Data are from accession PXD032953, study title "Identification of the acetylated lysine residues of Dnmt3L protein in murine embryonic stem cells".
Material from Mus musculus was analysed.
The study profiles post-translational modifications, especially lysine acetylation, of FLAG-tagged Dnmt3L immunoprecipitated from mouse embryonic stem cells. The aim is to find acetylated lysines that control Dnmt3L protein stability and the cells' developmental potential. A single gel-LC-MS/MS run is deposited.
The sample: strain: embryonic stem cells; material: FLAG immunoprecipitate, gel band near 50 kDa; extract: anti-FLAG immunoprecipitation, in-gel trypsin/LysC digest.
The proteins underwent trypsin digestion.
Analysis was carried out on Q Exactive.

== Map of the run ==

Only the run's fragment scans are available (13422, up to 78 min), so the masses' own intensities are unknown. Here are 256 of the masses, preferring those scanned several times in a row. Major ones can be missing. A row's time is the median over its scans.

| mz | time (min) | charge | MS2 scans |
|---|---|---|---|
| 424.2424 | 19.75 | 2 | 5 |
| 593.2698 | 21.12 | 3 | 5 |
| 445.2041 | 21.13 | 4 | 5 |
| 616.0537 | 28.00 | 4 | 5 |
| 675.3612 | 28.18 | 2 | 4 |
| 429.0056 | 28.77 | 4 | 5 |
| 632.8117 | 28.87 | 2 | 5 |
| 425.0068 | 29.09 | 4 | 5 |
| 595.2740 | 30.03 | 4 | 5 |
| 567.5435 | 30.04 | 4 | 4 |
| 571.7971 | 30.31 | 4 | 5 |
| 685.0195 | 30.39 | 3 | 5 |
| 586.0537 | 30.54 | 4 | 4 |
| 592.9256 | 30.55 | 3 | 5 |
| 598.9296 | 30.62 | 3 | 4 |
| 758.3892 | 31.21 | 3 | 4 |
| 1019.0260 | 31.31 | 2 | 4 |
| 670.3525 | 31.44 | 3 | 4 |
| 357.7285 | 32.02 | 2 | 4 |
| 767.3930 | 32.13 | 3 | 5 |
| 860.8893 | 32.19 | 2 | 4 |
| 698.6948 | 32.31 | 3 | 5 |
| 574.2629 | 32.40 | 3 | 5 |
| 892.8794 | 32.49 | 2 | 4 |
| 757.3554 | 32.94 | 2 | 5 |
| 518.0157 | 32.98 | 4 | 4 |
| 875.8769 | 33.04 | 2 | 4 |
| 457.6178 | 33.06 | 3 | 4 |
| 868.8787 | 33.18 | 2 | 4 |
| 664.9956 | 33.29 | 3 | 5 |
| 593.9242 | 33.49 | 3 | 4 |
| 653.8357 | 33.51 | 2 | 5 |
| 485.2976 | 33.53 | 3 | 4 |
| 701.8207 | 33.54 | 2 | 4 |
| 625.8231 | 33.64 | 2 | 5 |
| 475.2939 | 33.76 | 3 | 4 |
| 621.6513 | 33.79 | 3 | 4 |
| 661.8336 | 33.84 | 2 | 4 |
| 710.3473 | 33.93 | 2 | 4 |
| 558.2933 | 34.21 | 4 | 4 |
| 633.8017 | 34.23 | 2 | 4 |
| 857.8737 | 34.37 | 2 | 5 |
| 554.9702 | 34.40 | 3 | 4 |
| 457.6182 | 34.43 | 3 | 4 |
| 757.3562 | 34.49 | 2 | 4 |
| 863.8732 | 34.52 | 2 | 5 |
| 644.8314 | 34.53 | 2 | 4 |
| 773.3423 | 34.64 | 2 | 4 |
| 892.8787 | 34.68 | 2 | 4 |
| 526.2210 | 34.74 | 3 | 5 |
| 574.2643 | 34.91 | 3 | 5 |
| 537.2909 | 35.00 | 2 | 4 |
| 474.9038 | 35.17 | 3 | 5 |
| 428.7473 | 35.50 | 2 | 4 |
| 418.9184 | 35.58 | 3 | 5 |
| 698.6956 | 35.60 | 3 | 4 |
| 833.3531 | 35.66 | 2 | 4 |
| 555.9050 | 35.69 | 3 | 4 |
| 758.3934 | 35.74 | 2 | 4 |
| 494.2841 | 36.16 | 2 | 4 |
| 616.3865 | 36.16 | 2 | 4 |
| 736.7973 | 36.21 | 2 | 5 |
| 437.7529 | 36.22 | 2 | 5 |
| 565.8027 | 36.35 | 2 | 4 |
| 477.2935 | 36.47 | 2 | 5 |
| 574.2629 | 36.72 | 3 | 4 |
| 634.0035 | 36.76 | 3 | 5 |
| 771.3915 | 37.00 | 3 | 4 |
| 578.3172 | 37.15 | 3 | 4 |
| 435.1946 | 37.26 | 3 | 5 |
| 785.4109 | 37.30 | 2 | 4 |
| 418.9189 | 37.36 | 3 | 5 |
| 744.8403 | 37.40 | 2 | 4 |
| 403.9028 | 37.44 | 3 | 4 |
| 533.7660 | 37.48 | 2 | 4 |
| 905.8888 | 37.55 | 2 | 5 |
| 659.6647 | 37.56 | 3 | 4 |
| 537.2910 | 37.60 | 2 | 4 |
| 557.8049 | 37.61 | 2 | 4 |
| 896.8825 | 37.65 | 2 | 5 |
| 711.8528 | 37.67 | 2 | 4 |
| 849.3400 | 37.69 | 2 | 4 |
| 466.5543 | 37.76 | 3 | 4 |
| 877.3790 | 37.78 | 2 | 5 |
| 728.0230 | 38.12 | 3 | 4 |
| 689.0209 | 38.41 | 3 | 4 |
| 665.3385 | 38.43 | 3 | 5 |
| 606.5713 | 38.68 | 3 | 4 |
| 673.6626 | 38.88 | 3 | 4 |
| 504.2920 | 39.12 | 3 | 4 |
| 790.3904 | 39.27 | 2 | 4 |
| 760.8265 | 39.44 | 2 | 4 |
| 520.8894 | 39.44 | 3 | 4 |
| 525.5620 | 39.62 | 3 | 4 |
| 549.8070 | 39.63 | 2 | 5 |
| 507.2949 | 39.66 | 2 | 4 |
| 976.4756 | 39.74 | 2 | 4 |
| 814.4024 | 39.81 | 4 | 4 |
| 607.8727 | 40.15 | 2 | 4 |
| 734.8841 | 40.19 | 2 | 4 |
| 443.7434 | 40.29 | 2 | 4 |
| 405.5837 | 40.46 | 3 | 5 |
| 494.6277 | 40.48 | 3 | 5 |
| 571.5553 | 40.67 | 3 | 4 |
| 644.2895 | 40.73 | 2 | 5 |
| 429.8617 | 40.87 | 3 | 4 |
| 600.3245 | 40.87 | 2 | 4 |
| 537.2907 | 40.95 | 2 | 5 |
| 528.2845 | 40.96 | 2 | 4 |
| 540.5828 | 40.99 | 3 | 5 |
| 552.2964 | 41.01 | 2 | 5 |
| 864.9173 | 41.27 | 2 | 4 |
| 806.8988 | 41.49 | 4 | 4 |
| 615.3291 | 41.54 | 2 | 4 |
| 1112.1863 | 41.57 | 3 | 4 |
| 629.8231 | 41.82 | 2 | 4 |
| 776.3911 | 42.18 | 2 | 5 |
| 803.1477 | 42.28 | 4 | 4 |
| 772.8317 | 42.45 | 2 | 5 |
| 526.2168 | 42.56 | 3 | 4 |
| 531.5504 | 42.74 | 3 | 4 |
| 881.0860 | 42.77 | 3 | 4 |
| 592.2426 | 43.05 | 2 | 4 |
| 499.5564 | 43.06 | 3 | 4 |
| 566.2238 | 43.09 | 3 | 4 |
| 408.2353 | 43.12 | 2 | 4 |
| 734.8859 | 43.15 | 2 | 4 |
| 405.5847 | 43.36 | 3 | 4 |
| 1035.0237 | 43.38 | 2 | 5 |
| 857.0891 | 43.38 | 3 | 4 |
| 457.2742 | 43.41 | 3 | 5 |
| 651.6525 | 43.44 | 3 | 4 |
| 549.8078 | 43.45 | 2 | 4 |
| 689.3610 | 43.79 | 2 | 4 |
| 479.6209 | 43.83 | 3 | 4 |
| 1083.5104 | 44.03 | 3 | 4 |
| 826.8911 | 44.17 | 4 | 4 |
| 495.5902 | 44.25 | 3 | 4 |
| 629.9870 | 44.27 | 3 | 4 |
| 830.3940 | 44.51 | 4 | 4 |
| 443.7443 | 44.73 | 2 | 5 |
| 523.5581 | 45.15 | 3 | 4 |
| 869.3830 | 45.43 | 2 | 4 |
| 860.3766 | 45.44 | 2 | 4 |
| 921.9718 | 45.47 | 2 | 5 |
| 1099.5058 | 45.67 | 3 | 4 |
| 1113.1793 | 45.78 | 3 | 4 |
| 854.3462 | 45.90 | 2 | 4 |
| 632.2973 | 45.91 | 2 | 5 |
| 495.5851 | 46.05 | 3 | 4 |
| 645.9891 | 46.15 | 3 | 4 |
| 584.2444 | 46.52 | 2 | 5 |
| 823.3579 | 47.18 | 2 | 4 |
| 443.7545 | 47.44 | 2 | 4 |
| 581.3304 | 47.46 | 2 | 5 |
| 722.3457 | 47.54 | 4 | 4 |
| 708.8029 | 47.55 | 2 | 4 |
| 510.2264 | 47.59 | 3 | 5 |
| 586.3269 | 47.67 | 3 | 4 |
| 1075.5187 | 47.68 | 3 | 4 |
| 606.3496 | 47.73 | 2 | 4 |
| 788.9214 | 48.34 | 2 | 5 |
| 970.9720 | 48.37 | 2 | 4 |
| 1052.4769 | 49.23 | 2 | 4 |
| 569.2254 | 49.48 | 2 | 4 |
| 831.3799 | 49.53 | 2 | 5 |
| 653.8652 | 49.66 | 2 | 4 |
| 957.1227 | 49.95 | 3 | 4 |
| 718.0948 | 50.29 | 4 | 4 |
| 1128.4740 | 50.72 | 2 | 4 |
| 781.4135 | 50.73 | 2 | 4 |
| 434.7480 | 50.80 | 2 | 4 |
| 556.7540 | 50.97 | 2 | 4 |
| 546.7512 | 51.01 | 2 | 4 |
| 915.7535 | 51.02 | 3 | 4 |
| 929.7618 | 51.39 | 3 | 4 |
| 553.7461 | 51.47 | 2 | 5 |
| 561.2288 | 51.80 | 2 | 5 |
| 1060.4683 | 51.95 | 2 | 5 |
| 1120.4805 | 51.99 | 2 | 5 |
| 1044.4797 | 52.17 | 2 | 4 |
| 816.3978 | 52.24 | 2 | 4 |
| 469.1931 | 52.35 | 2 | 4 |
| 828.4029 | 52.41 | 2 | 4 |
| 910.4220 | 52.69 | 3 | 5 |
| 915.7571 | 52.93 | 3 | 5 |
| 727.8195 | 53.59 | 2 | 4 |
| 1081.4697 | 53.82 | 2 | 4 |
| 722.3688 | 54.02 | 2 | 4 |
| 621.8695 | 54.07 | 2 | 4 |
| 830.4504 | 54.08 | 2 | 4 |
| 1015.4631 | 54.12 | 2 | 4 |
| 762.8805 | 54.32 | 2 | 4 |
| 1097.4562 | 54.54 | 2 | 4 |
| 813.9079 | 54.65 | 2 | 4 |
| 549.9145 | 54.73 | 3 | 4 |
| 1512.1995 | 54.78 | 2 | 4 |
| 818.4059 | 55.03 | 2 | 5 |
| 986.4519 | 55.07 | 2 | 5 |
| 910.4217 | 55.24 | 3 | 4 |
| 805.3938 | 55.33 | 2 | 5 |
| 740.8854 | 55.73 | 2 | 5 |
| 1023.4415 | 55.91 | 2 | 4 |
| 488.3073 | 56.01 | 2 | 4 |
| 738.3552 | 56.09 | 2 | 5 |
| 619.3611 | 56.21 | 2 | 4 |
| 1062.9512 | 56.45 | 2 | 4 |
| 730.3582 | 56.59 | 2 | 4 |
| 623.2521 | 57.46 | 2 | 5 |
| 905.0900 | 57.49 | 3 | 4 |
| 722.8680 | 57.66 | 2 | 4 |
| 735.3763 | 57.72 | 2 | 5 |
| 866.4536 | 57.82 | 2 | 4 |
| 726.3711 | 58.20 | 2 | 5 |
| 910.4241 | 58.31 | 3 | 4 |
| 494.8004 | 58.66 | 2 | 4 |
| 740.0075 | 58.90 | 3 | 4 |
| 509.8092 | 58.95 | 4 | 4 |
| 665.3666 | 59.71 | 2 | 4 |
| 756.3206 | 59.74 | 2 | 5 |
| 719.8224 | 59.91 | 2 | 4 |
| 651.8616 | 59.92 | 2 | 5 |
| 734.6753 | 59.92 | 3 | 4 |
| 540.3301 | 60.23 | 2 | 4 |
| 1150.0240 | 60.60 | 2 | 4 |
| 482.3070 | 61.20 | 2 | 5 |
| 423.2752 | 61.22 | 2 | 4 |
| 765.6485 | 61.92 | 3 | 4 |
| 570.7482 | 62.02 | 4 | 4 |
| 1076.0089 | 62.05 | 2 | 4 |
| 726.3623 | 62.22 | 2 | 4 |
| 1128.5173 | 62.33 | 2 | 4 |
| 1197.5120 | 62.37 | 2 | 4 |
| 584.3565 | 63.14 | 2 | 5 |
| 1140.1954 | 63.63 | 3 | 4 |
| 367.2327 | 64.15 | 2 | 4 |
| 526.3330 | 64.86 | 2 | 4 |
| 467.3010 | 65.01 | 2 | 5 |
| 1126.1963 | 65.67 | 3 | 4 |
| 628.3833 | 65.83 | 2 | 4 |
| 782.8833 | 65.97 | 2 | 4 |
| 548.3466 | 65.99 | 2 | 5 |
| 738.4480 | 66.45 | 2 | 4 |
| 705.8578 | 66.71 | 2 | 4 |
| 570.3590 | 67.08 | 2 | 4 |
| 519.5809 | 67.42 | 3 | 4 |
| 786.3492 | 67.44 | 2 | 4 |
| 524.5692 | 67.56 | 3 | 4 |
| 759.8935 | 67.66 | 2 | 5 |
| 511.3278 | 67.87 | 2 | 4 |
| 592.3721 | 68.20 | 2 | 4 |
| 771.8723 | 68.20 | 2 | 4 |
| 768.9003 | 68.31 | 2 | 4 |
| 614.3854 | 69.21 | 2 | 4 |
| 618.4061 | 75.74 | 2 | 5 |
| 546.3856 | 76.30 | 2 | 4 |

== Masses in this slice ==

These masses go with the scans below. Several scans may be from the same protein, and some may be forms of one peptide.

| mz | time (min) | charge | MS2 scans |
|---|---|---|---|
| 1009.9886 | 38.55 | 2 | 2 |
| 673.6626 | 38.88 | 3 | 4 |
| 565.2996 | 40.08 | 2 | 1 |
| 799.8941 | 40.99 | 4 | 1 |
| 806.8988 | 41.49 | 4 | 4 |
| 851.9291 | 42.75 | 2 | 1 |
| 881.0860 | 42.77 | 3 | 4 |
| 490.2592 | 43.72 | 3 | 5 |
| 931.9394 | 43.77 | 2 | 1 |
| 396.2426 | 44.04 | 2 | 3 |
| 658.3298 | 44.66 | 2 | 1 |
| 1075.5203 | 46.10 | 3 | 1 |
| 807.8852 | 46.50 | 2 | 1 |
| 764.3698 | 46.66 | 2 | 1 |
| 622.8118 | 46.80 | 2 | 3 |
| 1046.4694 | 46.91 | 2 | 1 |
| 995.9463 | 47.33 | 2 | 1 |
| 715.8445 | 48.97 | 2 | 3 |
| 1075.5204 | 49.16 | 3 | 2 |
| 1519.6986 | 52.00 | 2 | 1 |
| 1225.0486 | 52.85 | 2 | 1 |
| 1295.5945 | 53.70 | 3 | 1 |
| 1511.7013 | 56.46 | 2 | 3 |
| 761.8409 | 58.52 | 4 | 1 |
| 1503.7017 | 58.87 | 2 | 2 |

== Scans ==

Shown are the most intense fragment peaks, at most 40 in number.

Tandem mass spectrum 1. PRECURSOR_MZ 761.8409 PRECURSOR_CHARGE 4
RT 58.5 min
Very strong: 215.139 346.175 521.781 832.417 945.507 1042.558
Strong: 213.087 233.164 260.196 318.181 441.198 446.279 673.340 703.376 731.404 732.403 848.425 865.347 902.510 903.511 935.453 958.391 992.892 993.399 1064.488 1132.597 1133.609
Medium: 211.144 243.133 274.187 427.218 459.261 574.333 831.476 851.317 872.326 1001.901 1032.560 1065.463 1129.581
Fragment ions: 215.139 = b2, 832.417 = y6, 521.781 = y8++, 1042.558 = y8, 945.507 = y7, 703.376 = y5, 446.279 = y3, 260.196 = y2, 673.340 = b6, 574.333 = y4, 243.133 = internal-LE, 211.144 = internal-PL, 1129.581 = y9, 427.218 = b4-H2O
Sequence: TLETLDLETSDSSSPDADSPLEEQWLK with a calcium ion in place of two protons (+37.947 Da); the site is not settled
Certainty: 40%

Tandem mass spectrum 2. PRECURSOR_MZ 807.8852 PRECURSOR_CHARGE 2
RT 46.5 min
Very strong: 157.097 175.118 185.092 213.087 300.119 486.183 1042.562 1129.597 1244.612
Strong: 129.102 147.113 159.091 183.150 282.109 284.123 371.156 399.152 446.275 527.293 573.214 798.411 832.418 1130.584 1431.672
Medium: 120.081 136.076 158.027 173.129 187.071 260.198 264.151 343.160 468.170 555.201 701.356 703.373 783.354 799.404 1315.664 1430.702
Fragment ions: 300.119 = b3, 1042.562 = y8, 157.097 = a2, 1244.612 = y10, 213.087 = internal-PD, 185.092 = b2, 1129.597 = y9, 486.183 = b5, 159.091 = W immonium, 371.156 = b4, 147.113 = y1, 284.123 = internal-PDA, 399.152 = internal-PDAD, 282.109 = b3-H2O, 129.102 = y1-H2O, 446.275 = y3, 573.214 = b6, 832.418 = y6, 343.160 = a4, 703.373 = y5, 783.354 = b8, 260.198 = y2, 468.170 = b5-H2O, 1315.664 = y11, 187.071 = internal-DA, 555.201 = b6-H2O
Sequence: SPDADSPLEEQWLK
Certainty: 99%

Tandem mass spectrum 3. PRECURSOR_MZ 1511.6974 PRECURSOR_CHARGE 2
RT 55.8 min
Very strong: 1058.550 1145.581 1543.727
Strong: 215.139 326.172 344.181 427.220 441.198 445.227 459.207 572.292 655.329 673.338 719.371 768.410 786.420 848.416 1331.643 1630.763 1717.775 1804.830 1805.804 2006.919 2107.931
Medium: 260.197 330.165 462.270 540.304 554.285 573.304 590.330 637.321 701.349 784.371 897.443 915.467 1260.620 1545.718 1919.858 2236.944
Fragment ions: 1543.727 = y13, 1145.581 = y9, 1058.550 = y8, 215.139 = b2, 719.371 = y5, 673.338 = b6, 427.220 = b4-H2O, 344.181 = b3, 1331.643 = y11, 1630.763 = y14, 655.329 = b6-H2O, 1804.830 = y16, 848.416 = y6, 768.410 = b7-H2O, 459.207 = internal-ETLD, 326.172 = b3-H2O, 2107.931 = y19, 1717.775 = y15, 786.420 = b7, 445.227 = b4, 540.304 = b5-H2O, 1260.620 = y10, 330.165 = internal-TLD, 573.304 = y4-NH3, 1919.858 = y17, 590.330 = y4, 462.270 = y3, 915.467 = b8, 260.197 = y2
Sequence: TLETLDLETSDSSSPDADSPLEEQW[Oxidation]LK
Certainty: 90%

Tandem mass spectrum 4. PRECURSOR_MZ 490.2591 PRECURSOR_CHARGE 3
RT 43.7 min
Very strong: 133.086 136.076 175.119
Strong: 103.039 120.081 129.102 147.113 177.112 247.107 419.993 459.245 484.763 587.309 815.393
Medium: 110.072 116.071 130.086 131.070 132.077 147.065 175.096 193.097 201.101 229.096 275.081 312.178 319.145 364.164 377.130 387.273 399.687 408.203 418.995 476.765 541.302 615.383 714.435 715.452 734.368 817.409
Fragment ions: no ion series assigned
Sequence: none found

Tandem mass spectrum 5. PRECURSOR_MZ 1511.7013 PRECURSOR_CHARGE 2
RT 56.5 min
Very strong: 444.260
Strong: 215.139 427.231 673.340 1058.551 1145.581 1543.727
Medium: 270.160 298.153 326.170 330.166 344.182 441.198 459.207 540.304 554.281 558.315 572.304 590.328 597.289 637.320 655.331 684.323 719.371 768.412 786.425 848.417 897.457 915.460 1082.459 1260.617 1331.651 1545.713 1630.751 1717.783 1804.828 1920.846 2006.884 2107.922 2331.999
The same precursor as scan 3. Shared peaks include scan 3's y9, y10, y11, y13, y14, y15, y16 and y19.
Fragment ions: 444.260 = y3-H2O, 1543.727 = y13, 1145.581 = y9, 1058.551 = y8, 673.340 = b6, 215.139 = b2, 655.331 = b6-H2O, 344.182 = b3, 719.371 = y5, 1331.651 = y11, 2107.922 = y19, 768.412 = b7-H2O, 1630.751 = y14, 540.304 = b5-H2O, 459.207 = internal-ETLD, 326.170 = b3-H2O, 330.166 = internal-TLD, 1804.828 = y16, 897.457 = b8-H2O, 848.417 = y6, 2006.884 = y18, 786.425 = b7, 1717.783 = y15, 590.328 = y4, 1260.617 = y10, 558.315 = b5, 915.460 = b8, 597.289 = internal-PLEEQ
Sequence: TLETLDLETSDSSSPDADSPLEEQW[Oxidation]LK
Certainty: 70%

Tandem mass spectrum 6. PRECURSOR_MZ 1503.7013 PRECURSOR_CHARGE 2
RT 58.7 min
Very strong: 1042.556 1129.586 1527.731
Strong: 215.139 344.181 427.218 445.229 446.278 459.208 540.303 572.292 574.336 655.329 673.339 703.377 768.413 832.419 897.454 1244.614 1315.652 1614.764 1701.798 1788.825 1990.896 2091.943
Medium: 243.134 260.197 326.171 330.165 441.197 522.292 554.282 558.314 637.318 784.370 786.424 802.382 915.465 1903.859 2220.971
Compared with scan 3, this peptide measures about 15.99 Da lighter. Recurring here: scan 3's b2, b3, b4, b6, b7, b8 and y2. Shifted by that mass: scan 3's y3 to 446.278, y4 to 574.336, y5 to 703.377, y6 to 832.419, y8 to 1042.556.
Fragment ions: 1527.731 = y13, 1129.586 = y9, 1042.556 = y8, 673.339 = b6, 1614.764 = y14, 703.377 = y5, 655.329 = b6-H2O, 2091.943 = y19, 1315.652 = y11, 1788.825 = y16, 344.181 = b3, 215.139 = b2, 427.218 = b4-H2O, 768.413 = b7-H2O, 446.278 = y3, 1990.896 = y18, 459.208 = internal-ETLD, 574.336 = y4, 832.419 = y6, 445.229 = b4, 1701.798 = y15, 1244.614 = y10, 897.454 = b8-H2O, 540.303 = b5-H2O, 326.171 = b3-H2O, 1903.859 = y17, 2220.971 = y20, 330.165 = internal-TLD, 915.465 = b8, 786.424 = b7, 558.314 = b5, 260.197 = y2, 243.134 = internal-LE
Sequence: TLETLDLETSDSSSPDADSPLEEQWLK
Certainty: 99%

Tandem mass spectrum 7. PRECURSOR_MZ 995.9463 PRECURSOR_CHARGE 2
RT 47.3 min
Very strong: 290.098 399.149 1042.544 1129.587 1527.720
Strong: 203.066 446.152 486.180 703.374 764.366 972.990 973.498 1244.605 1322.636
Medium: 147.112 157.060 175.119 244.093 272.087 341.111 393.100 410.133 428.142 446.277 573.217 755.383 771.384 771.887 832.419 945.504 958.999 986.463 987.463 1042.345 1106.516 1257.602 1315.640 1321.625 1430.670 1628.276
Relative to scan 2, this peptide measures about 376.12 Da heavier. The peaks in common include scan 2's y1, y3, y5, y6, y8, y9, y10 and y11.
Fragment ions: 1527.720 = y13, 1042.544 = y8, 399.149 = internal-PDAD, 290.098 = b3, 1129.587 = y9, 203.066 = b2, 764.366 = y13++, 486.180 = internal-PDADS, 1244.605 = y10, 446.152 = b5-H2O, 703.374 = y5, 1430.670 = y12, 1315.640 = y11, 832.419 = y6, 272.087 = b3-H2O, 446.277 = y3, 945.504 = y7, 147.112 = y1
Sequence: SDSSSPDADSPLEEQWLK
Certainty: 99%

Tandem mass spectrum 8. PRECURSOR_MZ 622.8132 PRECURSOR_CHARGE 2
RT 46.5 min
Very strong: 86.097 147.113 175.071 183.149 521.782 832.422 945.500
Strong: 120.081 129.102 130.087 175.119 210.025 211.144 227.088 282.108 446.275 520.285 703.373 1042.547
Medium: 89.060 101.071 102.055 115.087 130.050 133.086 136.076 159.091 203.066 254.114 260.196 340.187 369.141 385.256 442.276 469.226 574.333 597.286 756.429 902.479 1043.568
Relative to scan 2, the neutral mass is about 370.14 Da lighter. Recurring here: that scan's y1, y2, y3, y5, y6 and y8. Moved by the same mass: scan 2's b6 to 203.066 (b2 here), y11 to 945.500 (y7 here).
Fragment ions: 183.149 = internal-PL-CO, 832.422 = y6, 521.782 = y8++, 147.113 = y1, 945.500 = y7, 86.097 = L/I immonium, 175.071 = a2, 211.144 = internal-PL, 129.102 = y1-H2O, 703.373 = y5, 282.108 = b3-H2O, 1042.547 = y8, 446.275 = y3, 130.087 = y1-NH3, 340.187 = internal-PLE, 159.091 = W immonium, 203.066 = b2, 260.196 = y2, 101.071 = Q immonium, 102.055 = E immonium, 469.226 = internal-PLEE, 574.333 = y4, 597.286 = internal-PLEEQ
Sequence: DSPLEEQWLK
Certainty: 99%

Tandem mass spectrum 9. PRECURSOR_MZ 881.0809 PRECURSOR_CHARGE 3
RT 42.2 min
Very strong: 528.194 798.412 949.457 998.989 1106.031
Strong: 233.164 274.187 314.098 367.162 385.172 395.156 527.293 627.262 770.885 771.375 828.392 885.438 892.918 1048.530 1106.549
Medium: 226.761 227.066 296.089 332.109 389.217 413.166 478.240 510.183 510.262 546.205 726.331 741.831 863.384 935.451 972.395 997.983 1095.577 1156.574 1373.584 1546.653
Fragment ions: no ion series assigned
Sequence: no reliable match

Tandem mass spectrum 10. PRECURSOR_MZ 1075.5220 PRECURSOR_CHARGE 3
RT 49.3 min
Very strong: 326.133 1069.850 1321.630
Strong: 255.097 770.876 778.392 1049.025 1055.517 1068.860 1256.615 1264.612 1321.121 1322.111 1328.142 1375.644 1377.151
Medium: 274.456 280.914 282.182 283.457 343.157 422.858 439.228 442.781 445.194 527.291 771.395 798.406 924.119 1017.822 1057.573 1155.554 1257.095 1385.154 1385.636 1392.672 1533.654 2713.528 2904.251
Fragment ions: 1321.630 = y24++ 13C, 1069.850 = precursor-NH3+++, 1256.615 = y23++, 1321.121 = y24++, 770.876 = y14++, 1155.554 = y21++, 527.291 = y5, 1385.154 = y25++, 343.157 = b4, 282.182 = internal-PAL, 798.406 = y8
Sequence: SSPALKEDSVDVVLEDC[Carbamidomethyl]KEPLS[Formyl]PSSPPTGR
Certainty: 25%

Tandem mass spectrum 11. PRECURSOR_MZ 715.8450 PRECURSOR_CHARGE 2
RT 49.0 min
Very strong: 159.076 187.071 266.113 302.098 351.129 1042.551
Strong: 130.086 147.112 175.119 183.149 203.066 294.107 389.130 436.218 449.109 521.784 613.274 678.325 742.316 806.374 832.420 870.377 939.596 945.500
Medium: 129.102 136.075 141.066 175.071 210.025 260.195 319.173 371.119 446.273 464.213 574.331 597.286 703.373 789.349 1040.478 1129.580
Compared with scan 2, this peptide measures about 184.08 Da lighter. Shared peaks include scan 2's y1, y2, y3, y5, y6, y8 and y9. Shifted by that mass: scan 2's b4 to 187.071 (b2 here), b5 to 302.098 (b3 here), b6 to 389.130 (b4 here).
Fragment ions: 159.076 = a2, 187.071 = b2, 1042.551 = y8, 302.098 = b3, 832.420 = y6, 203.066 = internal-DS, 147.112 = y1, 521.784 = y8++, 945.500 = y7, 130.086 = y1-NH3, 389.130 = b4, 1129.580 = y9, 703.373 = y5, 129.102 = y1-H2O, 597.286 = internal-PLEEQ, 574.331 = y4, 175.071 = internal-DS-CO, 446.273 = y3, 260.195 = y2, 371.119 = b4-H2O
Sequence: DADSPLEEQWLK
Certainty: 99%

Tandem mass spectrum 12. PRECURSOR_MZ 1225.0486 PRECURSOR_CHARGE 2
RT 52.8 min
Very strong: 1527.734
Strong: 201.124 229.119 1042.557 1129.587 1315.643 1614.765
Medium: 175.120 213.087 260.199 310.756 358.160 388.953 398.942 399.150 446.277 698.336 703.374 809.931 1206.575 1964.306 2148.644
Relative to scan 7, the neutral mass is about 458.20 Da heavier. The peaks in common include scan 7's y3, y5, y8, y9, y11 and y13.
Fragment ions: 1527.734 = y13, 1042.557 = y8, 229.119 = b2, 201.124 = a2, 1614.765 = y14, 1129.587 = y9, 1315.643 = y11, 358.160 = b3, 399.150 = internal-PDAD, 213.087 = internal-PD, 703.374 = y5, 446.277 = y3, 260.199 = y2
Sequence: DLETSDSSSPDADSPLEEQWLK
Certainty: 90%

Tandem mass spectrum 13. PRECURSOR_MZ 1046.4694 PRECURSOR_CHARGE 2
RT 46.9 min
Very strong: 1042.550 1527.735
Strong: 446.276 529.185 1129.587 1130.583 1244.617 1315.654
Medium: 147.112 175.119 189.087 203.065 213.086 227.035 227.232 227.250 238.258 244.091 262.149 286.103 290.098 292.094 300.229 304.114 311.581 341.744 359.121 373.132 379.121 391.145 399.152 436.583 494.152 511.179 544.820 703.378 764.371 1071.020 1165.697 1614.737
Against scan 7, this peptide measures about 101.05 Da heavier. Shared peaks include that scan's y3, y5, y8, y9, y10, y11, y13 and y13++. Shifted by that mass: scan 7's b2 to 304.114 (b3 here), b3 to 391.145 (b4 here).
Fragment ions: 1527.735 = y13, 1042.550 = y8, 1130.583 = y9 13C, 1244.617 = y10, 1129.587 = y9, 1315.654 = y11, 446.276 = y3, 189.087 = b2, 391.145 = b4, 147.112 = y1, 373.132 = b4-H2O, 203.065 = internal-SD, 304.114 = b3, 399.152 = internal-PDAD, 213.086 = internal-PD, 764.371 = y13++, 703.378 = y5, 286.103 = b3-H2O, 290.098 = internal-SDS
Sequence: TSDSSSPDADSPLEEQWLK
Certainty: 99%

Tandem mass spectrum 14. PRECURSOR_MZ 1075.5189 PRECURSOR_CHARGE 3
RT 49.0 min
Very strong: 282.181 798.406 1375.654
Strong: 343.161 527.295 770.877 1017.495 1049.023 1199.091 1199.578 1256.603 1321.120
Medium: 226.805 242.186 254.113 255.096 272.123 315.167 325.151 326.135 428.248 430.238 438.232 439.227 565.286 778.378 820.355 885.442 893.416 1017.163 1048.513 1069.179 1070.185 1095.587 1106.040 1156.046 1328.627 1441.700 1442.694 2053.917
Fragment ions: no ion series assigned
Sequence: none found

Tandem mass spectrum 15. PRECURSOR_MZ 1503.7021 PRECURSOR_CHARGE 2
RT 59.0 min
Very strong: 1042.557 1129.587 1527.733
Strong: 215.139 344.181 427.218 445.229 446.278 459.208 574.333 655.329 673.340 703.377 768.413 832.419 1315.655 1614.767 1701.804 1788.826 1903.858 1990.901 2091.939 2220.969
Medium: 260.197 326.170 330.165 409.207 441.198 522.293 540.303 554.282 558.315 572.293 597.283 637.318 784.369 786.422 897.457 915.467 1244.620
The same precursor as scan 6 and at about the same time. Shared peaks include scan 6's y13, y14, y15, y16, y17, y18, y19 and y20.
Fragment ions: 1527.733 = y13, 1129.587 = y9, 1042.557 = y8, 655.329 = b6-H2O, 1315.655 = y11, 2091.939 = y19, 1614.767 = y14, 673.340 = b6, 703.377 = y5, 215.139 = b2, 427.218 = b4-H2O, 344.181 = b3, 768.413 = b7-H2O, 446.278 = y3, 459.208 = internal-ETLD, 1990.901 = y18, 1701.804 = y15, 1788.826 = y16, 832.419 = y6, 1903.858 = y17, 2220.969 = y20, 574.333 = y4, 445.229 = b4, 540.303 = b5-H2O, 897.457 = b8-H2O, 1244.620 = y10, 330.165 = internal-TLD, 326.170 = b3-H2O, 915.467 = b8, 786.422 = b7, 260.197 = y2, 558.315 = b5
Sequence: TLETLDLETSDSSSPDADSPLEEQWLK
Certainty: 99%

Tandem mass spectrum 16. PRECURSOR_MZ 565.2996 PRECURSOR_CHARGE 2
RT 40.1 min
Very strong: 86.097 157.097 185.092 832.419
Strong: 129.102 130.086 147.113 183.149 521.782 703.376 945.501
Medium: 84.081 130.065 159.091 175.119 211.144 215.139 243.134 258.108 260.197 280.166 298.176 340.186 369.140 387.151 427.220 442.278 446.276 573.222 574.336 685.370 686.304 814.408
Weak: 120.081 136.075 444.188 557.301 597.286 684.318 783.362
Against scan 8, the neutral mass is about 115.03 Da lighter. Recurring here: that scan's y1, y2, y3, y4, y5, y6, y7 and y8++.
Fragment ions: 157.097 = a2, 86.097 = L/I immonium, 185.092 = b2, 832.419 = y6, 945.501 = y7, 147.113 = y1, 183.149 = internal-PL-CO, 521.782 = y8++, 703.376 = y5, 129.102 = y1-H2O, 130.086 = y1-NH3, 446.276 = y3, 211.144 = internal-PL, 260.197 = y2, 159.091 = W immonium, 84.081 = K-NH3 immonium, 298.176 = b3, 280.166 = b3-H2O, 574.336 = y4, 243.134 = internal-LE, 387.151 = internal-EEQ, 814.408 = y6-H2O, 340.186 = internal-PLE, 427.220 = b4, 258.108 = internal-EQ, 215.139 = internal-LE-CO, 369.140 = internal-EEQ-H2O, 685.370 = y5-H2O, 444.188 = internal-EQW, 684.318 = b6, 783.362 = internal-PLEEQW, 597.286 = internal-PLEEQ
Sequence: SPLEEQWLK
Certainty: 99%

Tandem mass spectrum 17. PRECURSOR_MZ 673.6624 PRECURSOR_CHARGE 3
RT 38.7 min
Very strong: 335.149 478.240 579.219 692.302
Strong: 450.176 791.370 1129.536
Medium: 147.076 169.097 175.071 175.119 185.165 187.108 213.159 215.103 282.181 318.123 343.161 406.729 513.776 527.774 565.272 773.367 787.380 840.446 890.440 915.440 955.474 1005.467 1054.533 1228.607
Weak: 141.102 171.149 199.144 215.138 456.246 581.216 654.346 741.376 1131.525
Fragment ions: no ion series assigned
Sequence: unknown

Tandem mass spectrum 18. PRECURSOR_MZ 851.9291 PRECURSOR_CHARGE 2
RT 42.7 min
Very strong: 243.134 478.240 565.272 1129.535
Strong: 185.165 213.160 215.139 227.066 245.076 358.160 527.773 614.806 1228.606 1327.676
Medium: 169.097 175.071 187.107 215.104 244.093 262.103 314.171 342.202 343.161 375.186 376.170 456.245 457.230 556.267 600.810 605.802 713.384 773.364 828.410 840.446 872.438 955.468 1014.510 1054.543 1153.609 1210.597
Fragment ions: 243.134 = internal-LE, 1129.535 = b11, 565.272 = b11++, 1228.606 = b12, 215.139 = internal-LE-CO, 245.076 = y2-H2O, 213.160 = internal-VL, 358.160 = y3-H2O, 614.806 = b12++, 185.165 = internal-VL-CO, 1327.676 = b13, 314.171 = internal-VDV, 456.245 = b5, 343.161 = b4, 175.071 = b2, 187.107 = internal-SV, 169.097 = internal-PA, 215.104 = internal-VD, 342.202 = internal-VLE, 1210.597 = b12-H2O, 457.230 = y4-H2O, 1014.510 = b10, 828.410 = b8, 556.267 = b11-H2O++, 376.170 = y3, 605.802 = b12-H2O++, 713.384 = b7
Sequence: SSPALKEDSVDVVLED
Certainty: 99%

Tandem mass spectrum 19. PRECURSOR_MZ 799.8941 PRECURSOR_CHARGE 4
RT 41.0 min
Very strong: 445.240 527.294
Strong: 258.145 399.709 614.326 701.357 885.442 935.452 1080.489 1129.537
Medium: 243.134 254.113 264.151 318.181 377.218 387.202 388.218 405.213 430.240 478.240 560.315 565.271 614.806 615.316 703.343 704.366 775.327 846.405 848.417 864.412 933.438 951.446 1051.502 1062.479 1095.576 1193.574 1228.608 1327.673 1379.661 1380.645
Against scan 18, this peptide measures about 1493.70 Da heavier. The peaks in common include scan 18's b11, b11++, b12, b12++ and b13.
Fragment ions: 527.294 = y5, 399.709 = y8++, 701.357 = y7, 614.326 = y6, 935.452 = y17++, 1129.537 = b11, 885.442 = y9, 258.145 = internal-KE, 1095.576 = y11, 430.240 = y4, 264.151 = y5++, 565.271 = b11++, 1228.608 = b12, 1051.502 = b19++, 254.113 = b3-H2O, 614.806 = b12++, 1327.673 = b13, 243.134 = internal-LE
Sequence: SSPALKEDSVDVVLEDC[Carbamidomethyl]KEPLSPSSPPTGR
Certainty: 90%

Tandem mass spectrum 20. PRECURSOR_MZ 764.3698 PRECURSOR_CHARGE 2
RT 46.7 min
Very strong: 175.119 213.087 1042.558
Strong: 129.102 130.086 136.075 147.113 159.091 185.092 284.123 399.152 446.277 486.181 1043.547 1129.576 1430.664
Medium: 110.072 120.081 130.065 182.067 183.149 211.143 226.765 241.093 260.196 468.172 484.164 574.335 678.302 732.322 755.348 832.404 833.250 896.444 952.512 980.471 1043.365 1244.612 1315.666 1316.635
Against scan 2, this peptide measures about 87.03 Da lighter. Recurring here: that scan's y1, y2, y3, y6, y8, y9, y10 and y11. Moved by the same mass: scan 2's b3 to 213.087 (b2 here), b4 to 284.123 (b3 here), b5 to 399.152 (b4 here), b6 to 486.181 (b5 here).
Fragment ions: 213.087 = b2, 1042.558 = y8, 159.091 = W immonium, 399.152 = b4, 129.102 = y1-H2O, 147.113 = y1, 284.123 = b3, 185.092 = a2, 1129.576 = y9, 486.181 = b5, 130.086 = y1-NH3, 446.277 = y3, 1430.664 = y12, 1315.666 = y11, 832.404 = y6, 211.143 = internal-PL, 260.196 = y2, 183.149 = internal-PL-CO, 468.172 = b5-H2O, 1244.612 = y10, 678.302 = b7-H2O, 574.335 = y4
Sequence: PDADSPLEEQWLK
Certainty: 99%

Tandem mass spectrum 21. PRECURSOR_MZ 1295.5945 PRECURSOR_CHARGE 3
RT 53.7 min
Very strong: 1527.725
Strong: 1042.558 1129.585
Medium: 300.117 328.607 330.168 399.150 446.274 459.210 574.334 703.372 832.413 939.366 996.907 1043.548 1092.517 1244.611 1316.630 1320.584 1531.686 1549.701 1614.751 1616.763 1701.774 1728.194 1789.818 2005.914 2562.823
Fragment ions: 1527.725 = y13, 1042.558 = y8, 1129.585 = y9, 1244.611 = y10, 703.372 = y5, 1549.701 = b14, 832.413 = y6, 399.150 = internal-PDAD, 1531.686 = b14-H2O, 1701.774 = y15, 1614.751 = y14, 446.274 = y3, 574.334 = y4, 300.117 = internal-SPD
Sequence: ETPSSC[Carbamidomethyl]SKTLETLDLETSDSSSPDADSPLEEQWLK picked at isotope +2
Certainty: 90%

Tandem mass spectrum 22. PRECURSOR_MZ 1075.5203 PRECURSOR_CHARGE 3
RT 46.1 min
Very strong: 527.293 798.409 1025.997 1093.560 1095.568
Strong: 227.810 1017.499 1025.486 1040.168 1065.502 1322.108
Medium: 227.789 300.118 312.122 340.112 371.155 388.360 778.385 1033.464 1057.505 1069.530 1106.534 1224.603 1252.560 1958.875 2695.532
Fragment ions: 1025.997 = y19-NH3++, 798.409 = y8, 1095.568 = y11, 527.293 = y5, 1065.502 = b19++, 1025.486 = b10-NH3, 300.118 = b3, 1069.530 = precursor-H2O+++, 371.155 = b4
Sequence: [Formyl]-SSPALKEDSVDVVLEDC[Carbamidomethyl]KEPLSPSSPPTGR
Certainty: 20%
Other possibilities: S[Formyl]SPALKEDSVDVVLEDC[Carbamidomethyl]KEPLSPSSPPTGR (10%); SS[Formyl]PALKEDSVDVVLEDC[Carbamidomethyl]KEPLSPSSPPTGR (10%)

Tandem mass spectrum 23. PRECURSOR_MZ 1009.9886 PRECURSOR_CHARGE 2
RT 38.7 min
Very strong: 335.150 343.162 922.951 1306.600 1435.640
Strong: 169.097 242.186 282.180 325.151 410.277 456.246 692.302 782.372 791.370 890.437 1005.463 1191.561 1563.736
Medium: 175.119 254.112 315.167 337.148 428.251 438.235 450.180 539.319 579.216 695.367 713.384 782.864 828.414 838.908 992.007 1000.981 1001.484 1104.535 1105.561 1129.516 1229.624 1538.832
Fragment ions: no ion series assigned
Sequence: unassigned

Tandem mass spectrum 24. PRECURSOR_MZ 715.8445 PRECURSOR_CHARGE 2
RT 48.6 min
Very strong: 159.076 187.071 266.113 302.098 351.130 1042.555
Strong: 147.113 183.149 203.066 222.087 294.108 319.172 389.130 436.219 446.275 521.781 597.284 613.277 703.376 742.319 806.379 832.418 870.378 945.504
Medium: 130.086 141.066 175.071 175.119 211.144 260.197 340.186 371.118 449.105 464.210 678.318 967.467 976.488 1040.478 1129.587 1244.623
Same precursor as scan 11 and at about the same time. The peaks in common include that scan's y2, y3, y5, y6, y7, y8, y8++ and y9.
Fragment ions: 159.076 = a2, 1042.555 = y8, 187.071 = b2, 302.098 = b3, 832.418 = y6, 203.066 = internal-DS, 147.113 = y1, 389.130 = b4, 945.504 = y7, 183.149 = internal-PL-CO, 703.376 = y5, 446.275 = y3, 521.781 = y8++, 597.284 = internal-PLEEQ, 211.144 = internal-PL, 130.086 = y1-NH3, 340.186 = internal-PLE, 1129.587 = y9, 260.197 = y2, 371.118 = b4-H2O, 1244.623 = y10, 175.071 = internal-DS-CO
Sequence: DADSPLEEQWLK
Certainty: 99%

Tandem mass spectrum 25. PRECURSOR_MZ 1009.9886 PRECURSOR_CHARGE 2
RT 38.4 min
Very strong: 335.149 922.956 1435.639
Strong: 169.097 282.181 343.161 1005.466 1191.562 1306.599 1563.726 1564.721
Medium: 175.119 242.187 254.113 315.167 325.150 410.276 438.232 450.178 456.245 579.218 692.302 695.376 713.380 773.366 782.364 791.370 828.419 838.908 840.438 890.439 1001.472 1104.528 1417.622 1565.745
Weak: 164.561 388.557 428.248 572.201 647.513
Fragment ions: no ion series assigned
Sequence: no reliable match

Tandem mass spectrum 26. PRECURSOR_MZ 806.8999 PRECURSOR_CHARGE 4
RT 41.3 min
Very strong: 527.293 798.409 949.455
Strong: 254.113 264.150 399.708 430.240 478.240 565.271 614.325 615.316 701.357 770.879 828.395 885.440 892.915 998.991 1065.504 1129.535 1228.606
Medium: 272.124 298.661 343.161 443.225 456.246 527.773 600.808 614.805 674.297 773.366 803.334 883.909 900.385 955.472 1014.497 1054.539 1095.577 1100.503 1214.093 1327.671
Fragment ions: 798.409 = y8, 527.293 = y5, 949.455 = y17++, 399.708 = y8++, 1129.535 = b11, 892.915 = y16++, 701.357 = y7, 614.325 = y6, 885.440 = y9, 770.879 = y14++, 565.271 = b11++, 998.991 = y18++, 430.240 = y4, 1065.504 = b19++, 264.150 = y5++, 1228.606 = b12, 254.113 = b3-H2O, 614.805 = b12++, 298.661 = y6-H2O++, 456.246 = b5, 343.161 = b4, 1327.671 = b13, 443.225 = y9++, 883.909 = y16-H2O++, 272.124 = b3, 1095.577 = y11, 1214.093 = b22++
Sequence: SSPALKEDSVDVVLEDC[Carbamidomethyl]K[Formyl]EPLSPSSPPTGR
Certainty: 30%

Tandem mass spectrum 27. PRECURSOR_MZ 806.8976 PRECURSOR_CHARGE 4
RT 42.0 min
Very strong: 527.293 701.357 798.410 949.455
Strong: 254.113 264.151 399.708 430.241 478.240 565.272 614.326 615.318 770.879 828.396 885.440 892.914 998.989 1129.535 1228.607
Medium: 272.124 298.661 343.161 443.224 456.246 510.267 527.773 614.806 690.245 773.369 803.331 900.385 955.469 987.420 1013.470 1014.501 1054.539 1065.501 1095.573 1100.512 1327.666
Fragment ions: 798.410 = y8, 527.293 = y5, 949.455 = y17++, 701.357 = y7, 1129.535 = b11, 399.708 = y8++, 892.914 = y16++, 770.879 = y14++, 614.326 = y6, 885.440 = y9, 565.272 = b11++, 430.241 = y4, 254.113 = b3-H2O, 1228.607 = b12, 264.151 = y5++, 998.989 = y18++, 1065.501 = b19++, 298.661 = y6-H2O++, 614.806 = b12++, 343.161 = b4, 456.246 = b5, 272.124 = b3, 1327.666 = b13, 1014.501 = b10, 443.224 = y9++, 1095.573 = y11, 510.267 = y5-NH3
Sequence: SSPALKEDSVDVVLEDC[Carbamidomethyl]K[Formyl]EPLSPSSPPTGR
Certainty: 35%

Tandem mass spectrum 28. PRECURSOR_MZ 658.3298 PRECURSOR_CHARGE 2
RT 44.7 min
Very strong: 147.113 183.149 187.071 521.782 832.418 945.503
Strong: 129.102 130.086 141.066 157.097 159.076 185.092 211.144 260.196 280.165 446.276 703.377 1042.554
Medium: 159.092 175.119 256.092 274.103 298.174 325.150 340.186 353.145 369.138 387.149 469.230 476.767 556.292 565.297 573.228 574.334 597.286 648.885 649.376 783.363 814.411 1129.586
Against scan 8, the neutral mass is about 71.03 Da heavier. Shared peaks include that scan's y2, y3, y4, y5, y6, y7, y8 and y8++. Moved by the same mass: scan 8's b2 to 274.103 (b3 here).
Fragment ions: 521.782 = y8++, 832.418 = y6, 945.503 = y7, 187.071 = b2, 147.113 = y1, 183.149 = internal-PL-CO, 1042.554 = y8, 703.377 = y5, 130.086 = y1-NH3, 211.144 = internal-PL, 159.076 = a2, 157.097 = internal-SP-CO, 129.102 = y1-H2O, 446.276 = y3, 280.165 = internal-SPL-H2O, 185.092 = internal-SP, 260.196 = y2, 574.334 = y4, 340.186 = internal-PLE, 556.292 = y9-H2O++, 565.297 = y9++, 274.103 = b3, 159.092 = W immonium, 1129.586 = y9, 256.092 = b3-H2O, 814.411 = y6-H2O, 353.145 = b4-H2O, 298.174 = internal-SPL, 783.363 = internal-PLEEQW, 387.149 = internal-EEQ, 469.230 = internal-PLEE, 597.286 = internal-PLEEQ, 369.138 = internal-EEQ-H2O, 573.228 = internal-EEQW
Sequence: ADSPLEEQWLK
Certainty: 99%

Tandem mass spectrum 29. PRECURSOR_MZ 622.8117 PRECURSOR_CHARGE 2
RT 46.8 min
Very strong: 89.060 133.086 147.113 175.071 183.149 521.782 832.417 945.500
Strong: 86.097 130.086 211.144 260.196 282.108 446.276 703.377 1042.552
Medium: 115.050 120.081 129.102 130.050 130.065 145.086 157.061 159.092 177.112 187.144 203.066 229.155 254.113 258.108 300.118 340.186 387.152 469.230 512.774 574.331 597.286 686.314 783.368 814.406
Same precursor as scan 8 and at about the same time. Recurring here: scan 8's y2, y3, y4, y5, y6, y7, y8 and y8++.
Fragment ions: 183.149 = internal-PL-CO, 521.782 = y8++, 832.417 = y6, 945.500 = y7, 175.071 = a2, 147.113 = y1, 211.144 = internal-PL, 703.377 = y5, 282.108 = b3-H2O, 86.097 = L/I immonium, 1042.552 = y8, 130.086 = y1-NH3, 260.196 = y2, 446.276 = y3, 340.186 = internal-PLE, 129.102 = y1-H2O, 203.066 = b2, 783.368 = internal-PLEEQW, 159.092 = W immonium, 814.406 = y6-H2O, 574.331 = y4, 387.152 = internal-EEQ, 597.286 = internal-PLEEQ, 469.230 = internal-PLEE, 258.108 = internal-EQ, 512.774 = y8-H2O++, 300.118 = b3
Sequence: DSPLEEQWLK
Certainty: 99%

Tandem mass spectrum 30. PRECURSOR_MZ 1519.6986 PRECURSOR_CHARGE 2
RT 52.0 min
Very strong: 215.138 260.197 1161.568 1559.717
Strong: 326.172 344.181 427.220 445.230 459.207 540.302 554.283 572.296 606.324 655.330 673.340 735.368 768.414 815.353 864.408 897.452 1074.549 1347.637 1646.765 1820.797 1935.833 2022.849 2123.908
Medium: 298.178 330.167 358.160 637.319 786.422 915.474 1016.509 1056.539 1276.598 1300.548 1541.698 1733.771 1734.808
Relative to scan 15, the neutral mass is about 31.99 Da heavier. Shared peaks include scan 15's b2, b3, b4, b6, b7, b8 and y2. Moved by the same mass: that scan's y4 to 606.324, y5 to 735.368, y6 to 864.408, y8 to 1074.549, y9 to 1161.568.
Fragment ions: 1559.717 = y13, 215.138 = b2, 260.197 = y2, 1161.568 = y9, 1074.549 = y8, 344.181 = b3, 655.330 = b6-H2O, 673.340 = b6, 1646.765 = y14, 735.368 = y5, 768.414 = b7-H2O, 445.230 = b4, 427.220 = b4-H2O, 1347.637 = y11, 540.302 = b5-H2O, 326.172 = b3-H2O, 864.408 = y6, 815.353 = y14-NH3++, 459.207 = internal-ETLD, 897.452 = b8-H2O, 2123.908 = y19, 2022.849 = y18, 1820.797 = y16, 1935.833 = y17, 606.324 = y4, 330.167 = internal-TLD, 1733.771 = y15, 1276.598 = y10, 786.422 = b7, 1541.698 = y13-H2O, 915.474 = b8, 1056.539 = y8-H2O, 1016.509 = b9, 358.160 = internal-DLE
Sequence: TLETLDLETSDSSSPDADSPLEEQW[Dioxidation]LK
Certainty: 85%

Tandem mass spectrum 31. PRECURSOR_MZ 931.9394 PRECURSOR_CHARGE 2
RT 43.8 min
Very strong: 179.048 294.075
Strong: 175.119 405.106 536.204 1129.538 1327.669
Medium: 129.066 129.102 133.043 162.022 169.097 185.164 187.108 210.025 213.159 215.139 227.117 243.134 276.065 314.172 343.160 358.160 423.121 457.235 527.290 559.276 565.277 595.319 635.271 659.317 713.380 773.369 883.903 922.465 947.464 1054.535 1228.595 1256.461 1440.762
Against scan 18, the neutral mass is about 160.02 Da heavier. Shared peaks include scan 18's b4, b7, b11, b11++, b12 and b13. Shifted by that mass: scan 18's y3 to 536.204 (y4 here).
Fragment ions: 294.075 = y2, 179.048 = y1, 1129.538 = b11, 536.204 = y4, 1327.669 = b13, 405.106 = y3-H2O, 169.097 = internal-PA, 243.134 = internal-LE, 1228.595 = b12, 343.160 = b4, 358.160 = internal-LED, 276.065 = y2-H2O, 187.108 = internal-SV, 213.159 = internal-VL, 423.121 = y3, 133.043 = C(cam) immonium, 215.139 = internal-LE-CO, 1440.762 = b14, 565.277 = b11++, 314.172 = internal-VDV, 635.271 = y5, 185.164 = internal-VL-CO, 713.380 = b7
Sequence: SSPALKEDSVDVVLEDC[Carbamidomethyl]
Certainty: 99%

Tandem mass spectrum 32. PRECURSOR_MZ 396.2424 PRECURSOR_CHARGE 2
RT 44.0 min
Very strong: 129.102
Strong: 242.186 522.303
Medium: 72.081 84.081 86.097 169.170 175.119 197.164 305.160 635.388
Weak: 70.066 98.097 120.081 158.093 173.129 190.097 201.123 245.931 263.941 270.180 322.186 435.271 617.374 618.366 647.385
Fragment ions: 522.303 = y4, 242.186 = a3, 86.097 = L/I immonium, 175.119 = y1, 72.081 = V immonium, 305.160 = y2-NH3, 120.081 = F immonium, 322.186 = y2, 201.123 = internal-SL, 435.271 = y3, 158.093 = y1-NH3, 270.180 = b3, 173.129 = internal-SL-CO
Sequence: VAVSLFR
Certainty: 60%

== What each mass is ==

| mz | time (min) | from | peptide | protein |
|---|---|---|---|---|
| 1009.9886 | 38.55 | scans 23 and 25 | no label | - |
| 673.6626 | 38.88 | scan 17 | no label | - |
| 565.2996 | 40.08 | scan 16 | SPLEEQWLK | Dnmt3l |
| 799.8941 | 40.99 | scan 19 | SSPALKEDSVDVVLEDC[Carbamidomethyl]KEPLSPSSPPTGR | Dnmt3l |
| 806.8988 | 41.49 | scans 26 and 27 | SSPALKEDSVDVVLEDC[Carbamidomethyl]K[Formyl]EPLSPSSPPTGR (only a guess) | Dnmt3l, if the peptide is right |
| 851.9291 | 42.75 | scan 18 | SSPALKEDSVDVVLED | Dnmt3l |
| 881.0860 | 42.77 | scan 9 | no label | - |
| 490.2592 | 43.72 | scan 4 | no label | - |
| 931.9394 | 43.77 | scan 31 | SSPALKEDSVDVVLEDC[Carbamidomethyl] | Dnmt3l |
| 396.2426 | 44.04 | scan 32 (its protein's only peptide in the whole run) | VAVSLFR (uncertain) | Scaf1, if the peptide is right (rests on one peptide) |
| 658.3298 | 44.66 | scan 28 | ADSPLEEQWLK | Dnmt3l |
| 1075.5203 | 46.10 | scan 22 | [Formyl]-SSPALKEDSVDVVLEDC[Carbamidomethyl]KEPLSPSSPPTGR (only a guess) | Dnmt3l, if the peptide is right |
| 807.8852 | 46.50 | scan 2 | SPDADSPLEEQWLK | Dnmt3l |
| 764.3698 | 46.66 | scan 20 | PDADSPLEEQWLK | Dnmt3l |
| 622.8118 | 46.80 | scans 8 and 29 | DSPLEEQWLK | Dnmt3l |
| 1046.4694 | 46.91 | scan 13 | TSDSSSPDADSPLEEQWLK | Dnmt3l |
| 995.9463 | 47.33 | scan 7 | SDSSSPDADSPLEEQWLK | Dnmt3l |
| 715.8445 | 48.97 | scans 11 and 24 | DADSPLEEQWLK | Dnmt3l |
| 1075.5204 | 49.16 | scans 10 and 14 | SSPALKEDSVDVVLEDC[Carbamidomethyl]KEPLS[Formyl]PSSPPTGR (only a guess) | Dnmt3l, if the peptide is right |
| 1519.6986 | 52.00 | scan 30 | TLETLDLETSDSSSPDADSPLEEQW[Dioxidation]LK | Dnmt3l |
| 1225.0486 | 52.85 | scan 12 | DLETSDSSSPDADSPLEEQWLK | Dnmt3l |
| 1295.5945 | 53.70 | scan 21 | ETPSSC[Carbamidomethyl]SKTLETLDLETSDSSSPDADSPLEEQWLK picked at isotope +2 | Dnmt3l |
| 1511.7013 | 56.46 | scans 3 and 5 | TLETLDLETSDSSSPDADSPLEEQW[Oxidation]LK | Dnmt3l |
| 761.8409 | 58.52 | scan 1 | TLETLDLETSDSSSPDADSPLEEQWLK with a calcium ion in place of two protons (+37.947 Da); the site is not settled (only a guess) | Dnmt3l, if the peptide is right |
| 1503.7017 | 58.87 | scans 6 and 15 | TLETLDLETSDSSSPDADSPLEEQWLK | Dnmt3l |

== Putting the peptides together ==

- Scans 2, 3, 6, 7, 8, 11, 12, 13, 15, 16, 18, 19, 20, 21, 24, 28, 29, 30 and 31: 14 peptides of DNA (cytosine-5)-methyltransferase 3-like (Dnmt3l, Q9CWR8). These scans cover residues 5-69 of its 421 residues. Scans 1, 5, 10, 22, 26 and 27 may belong here too.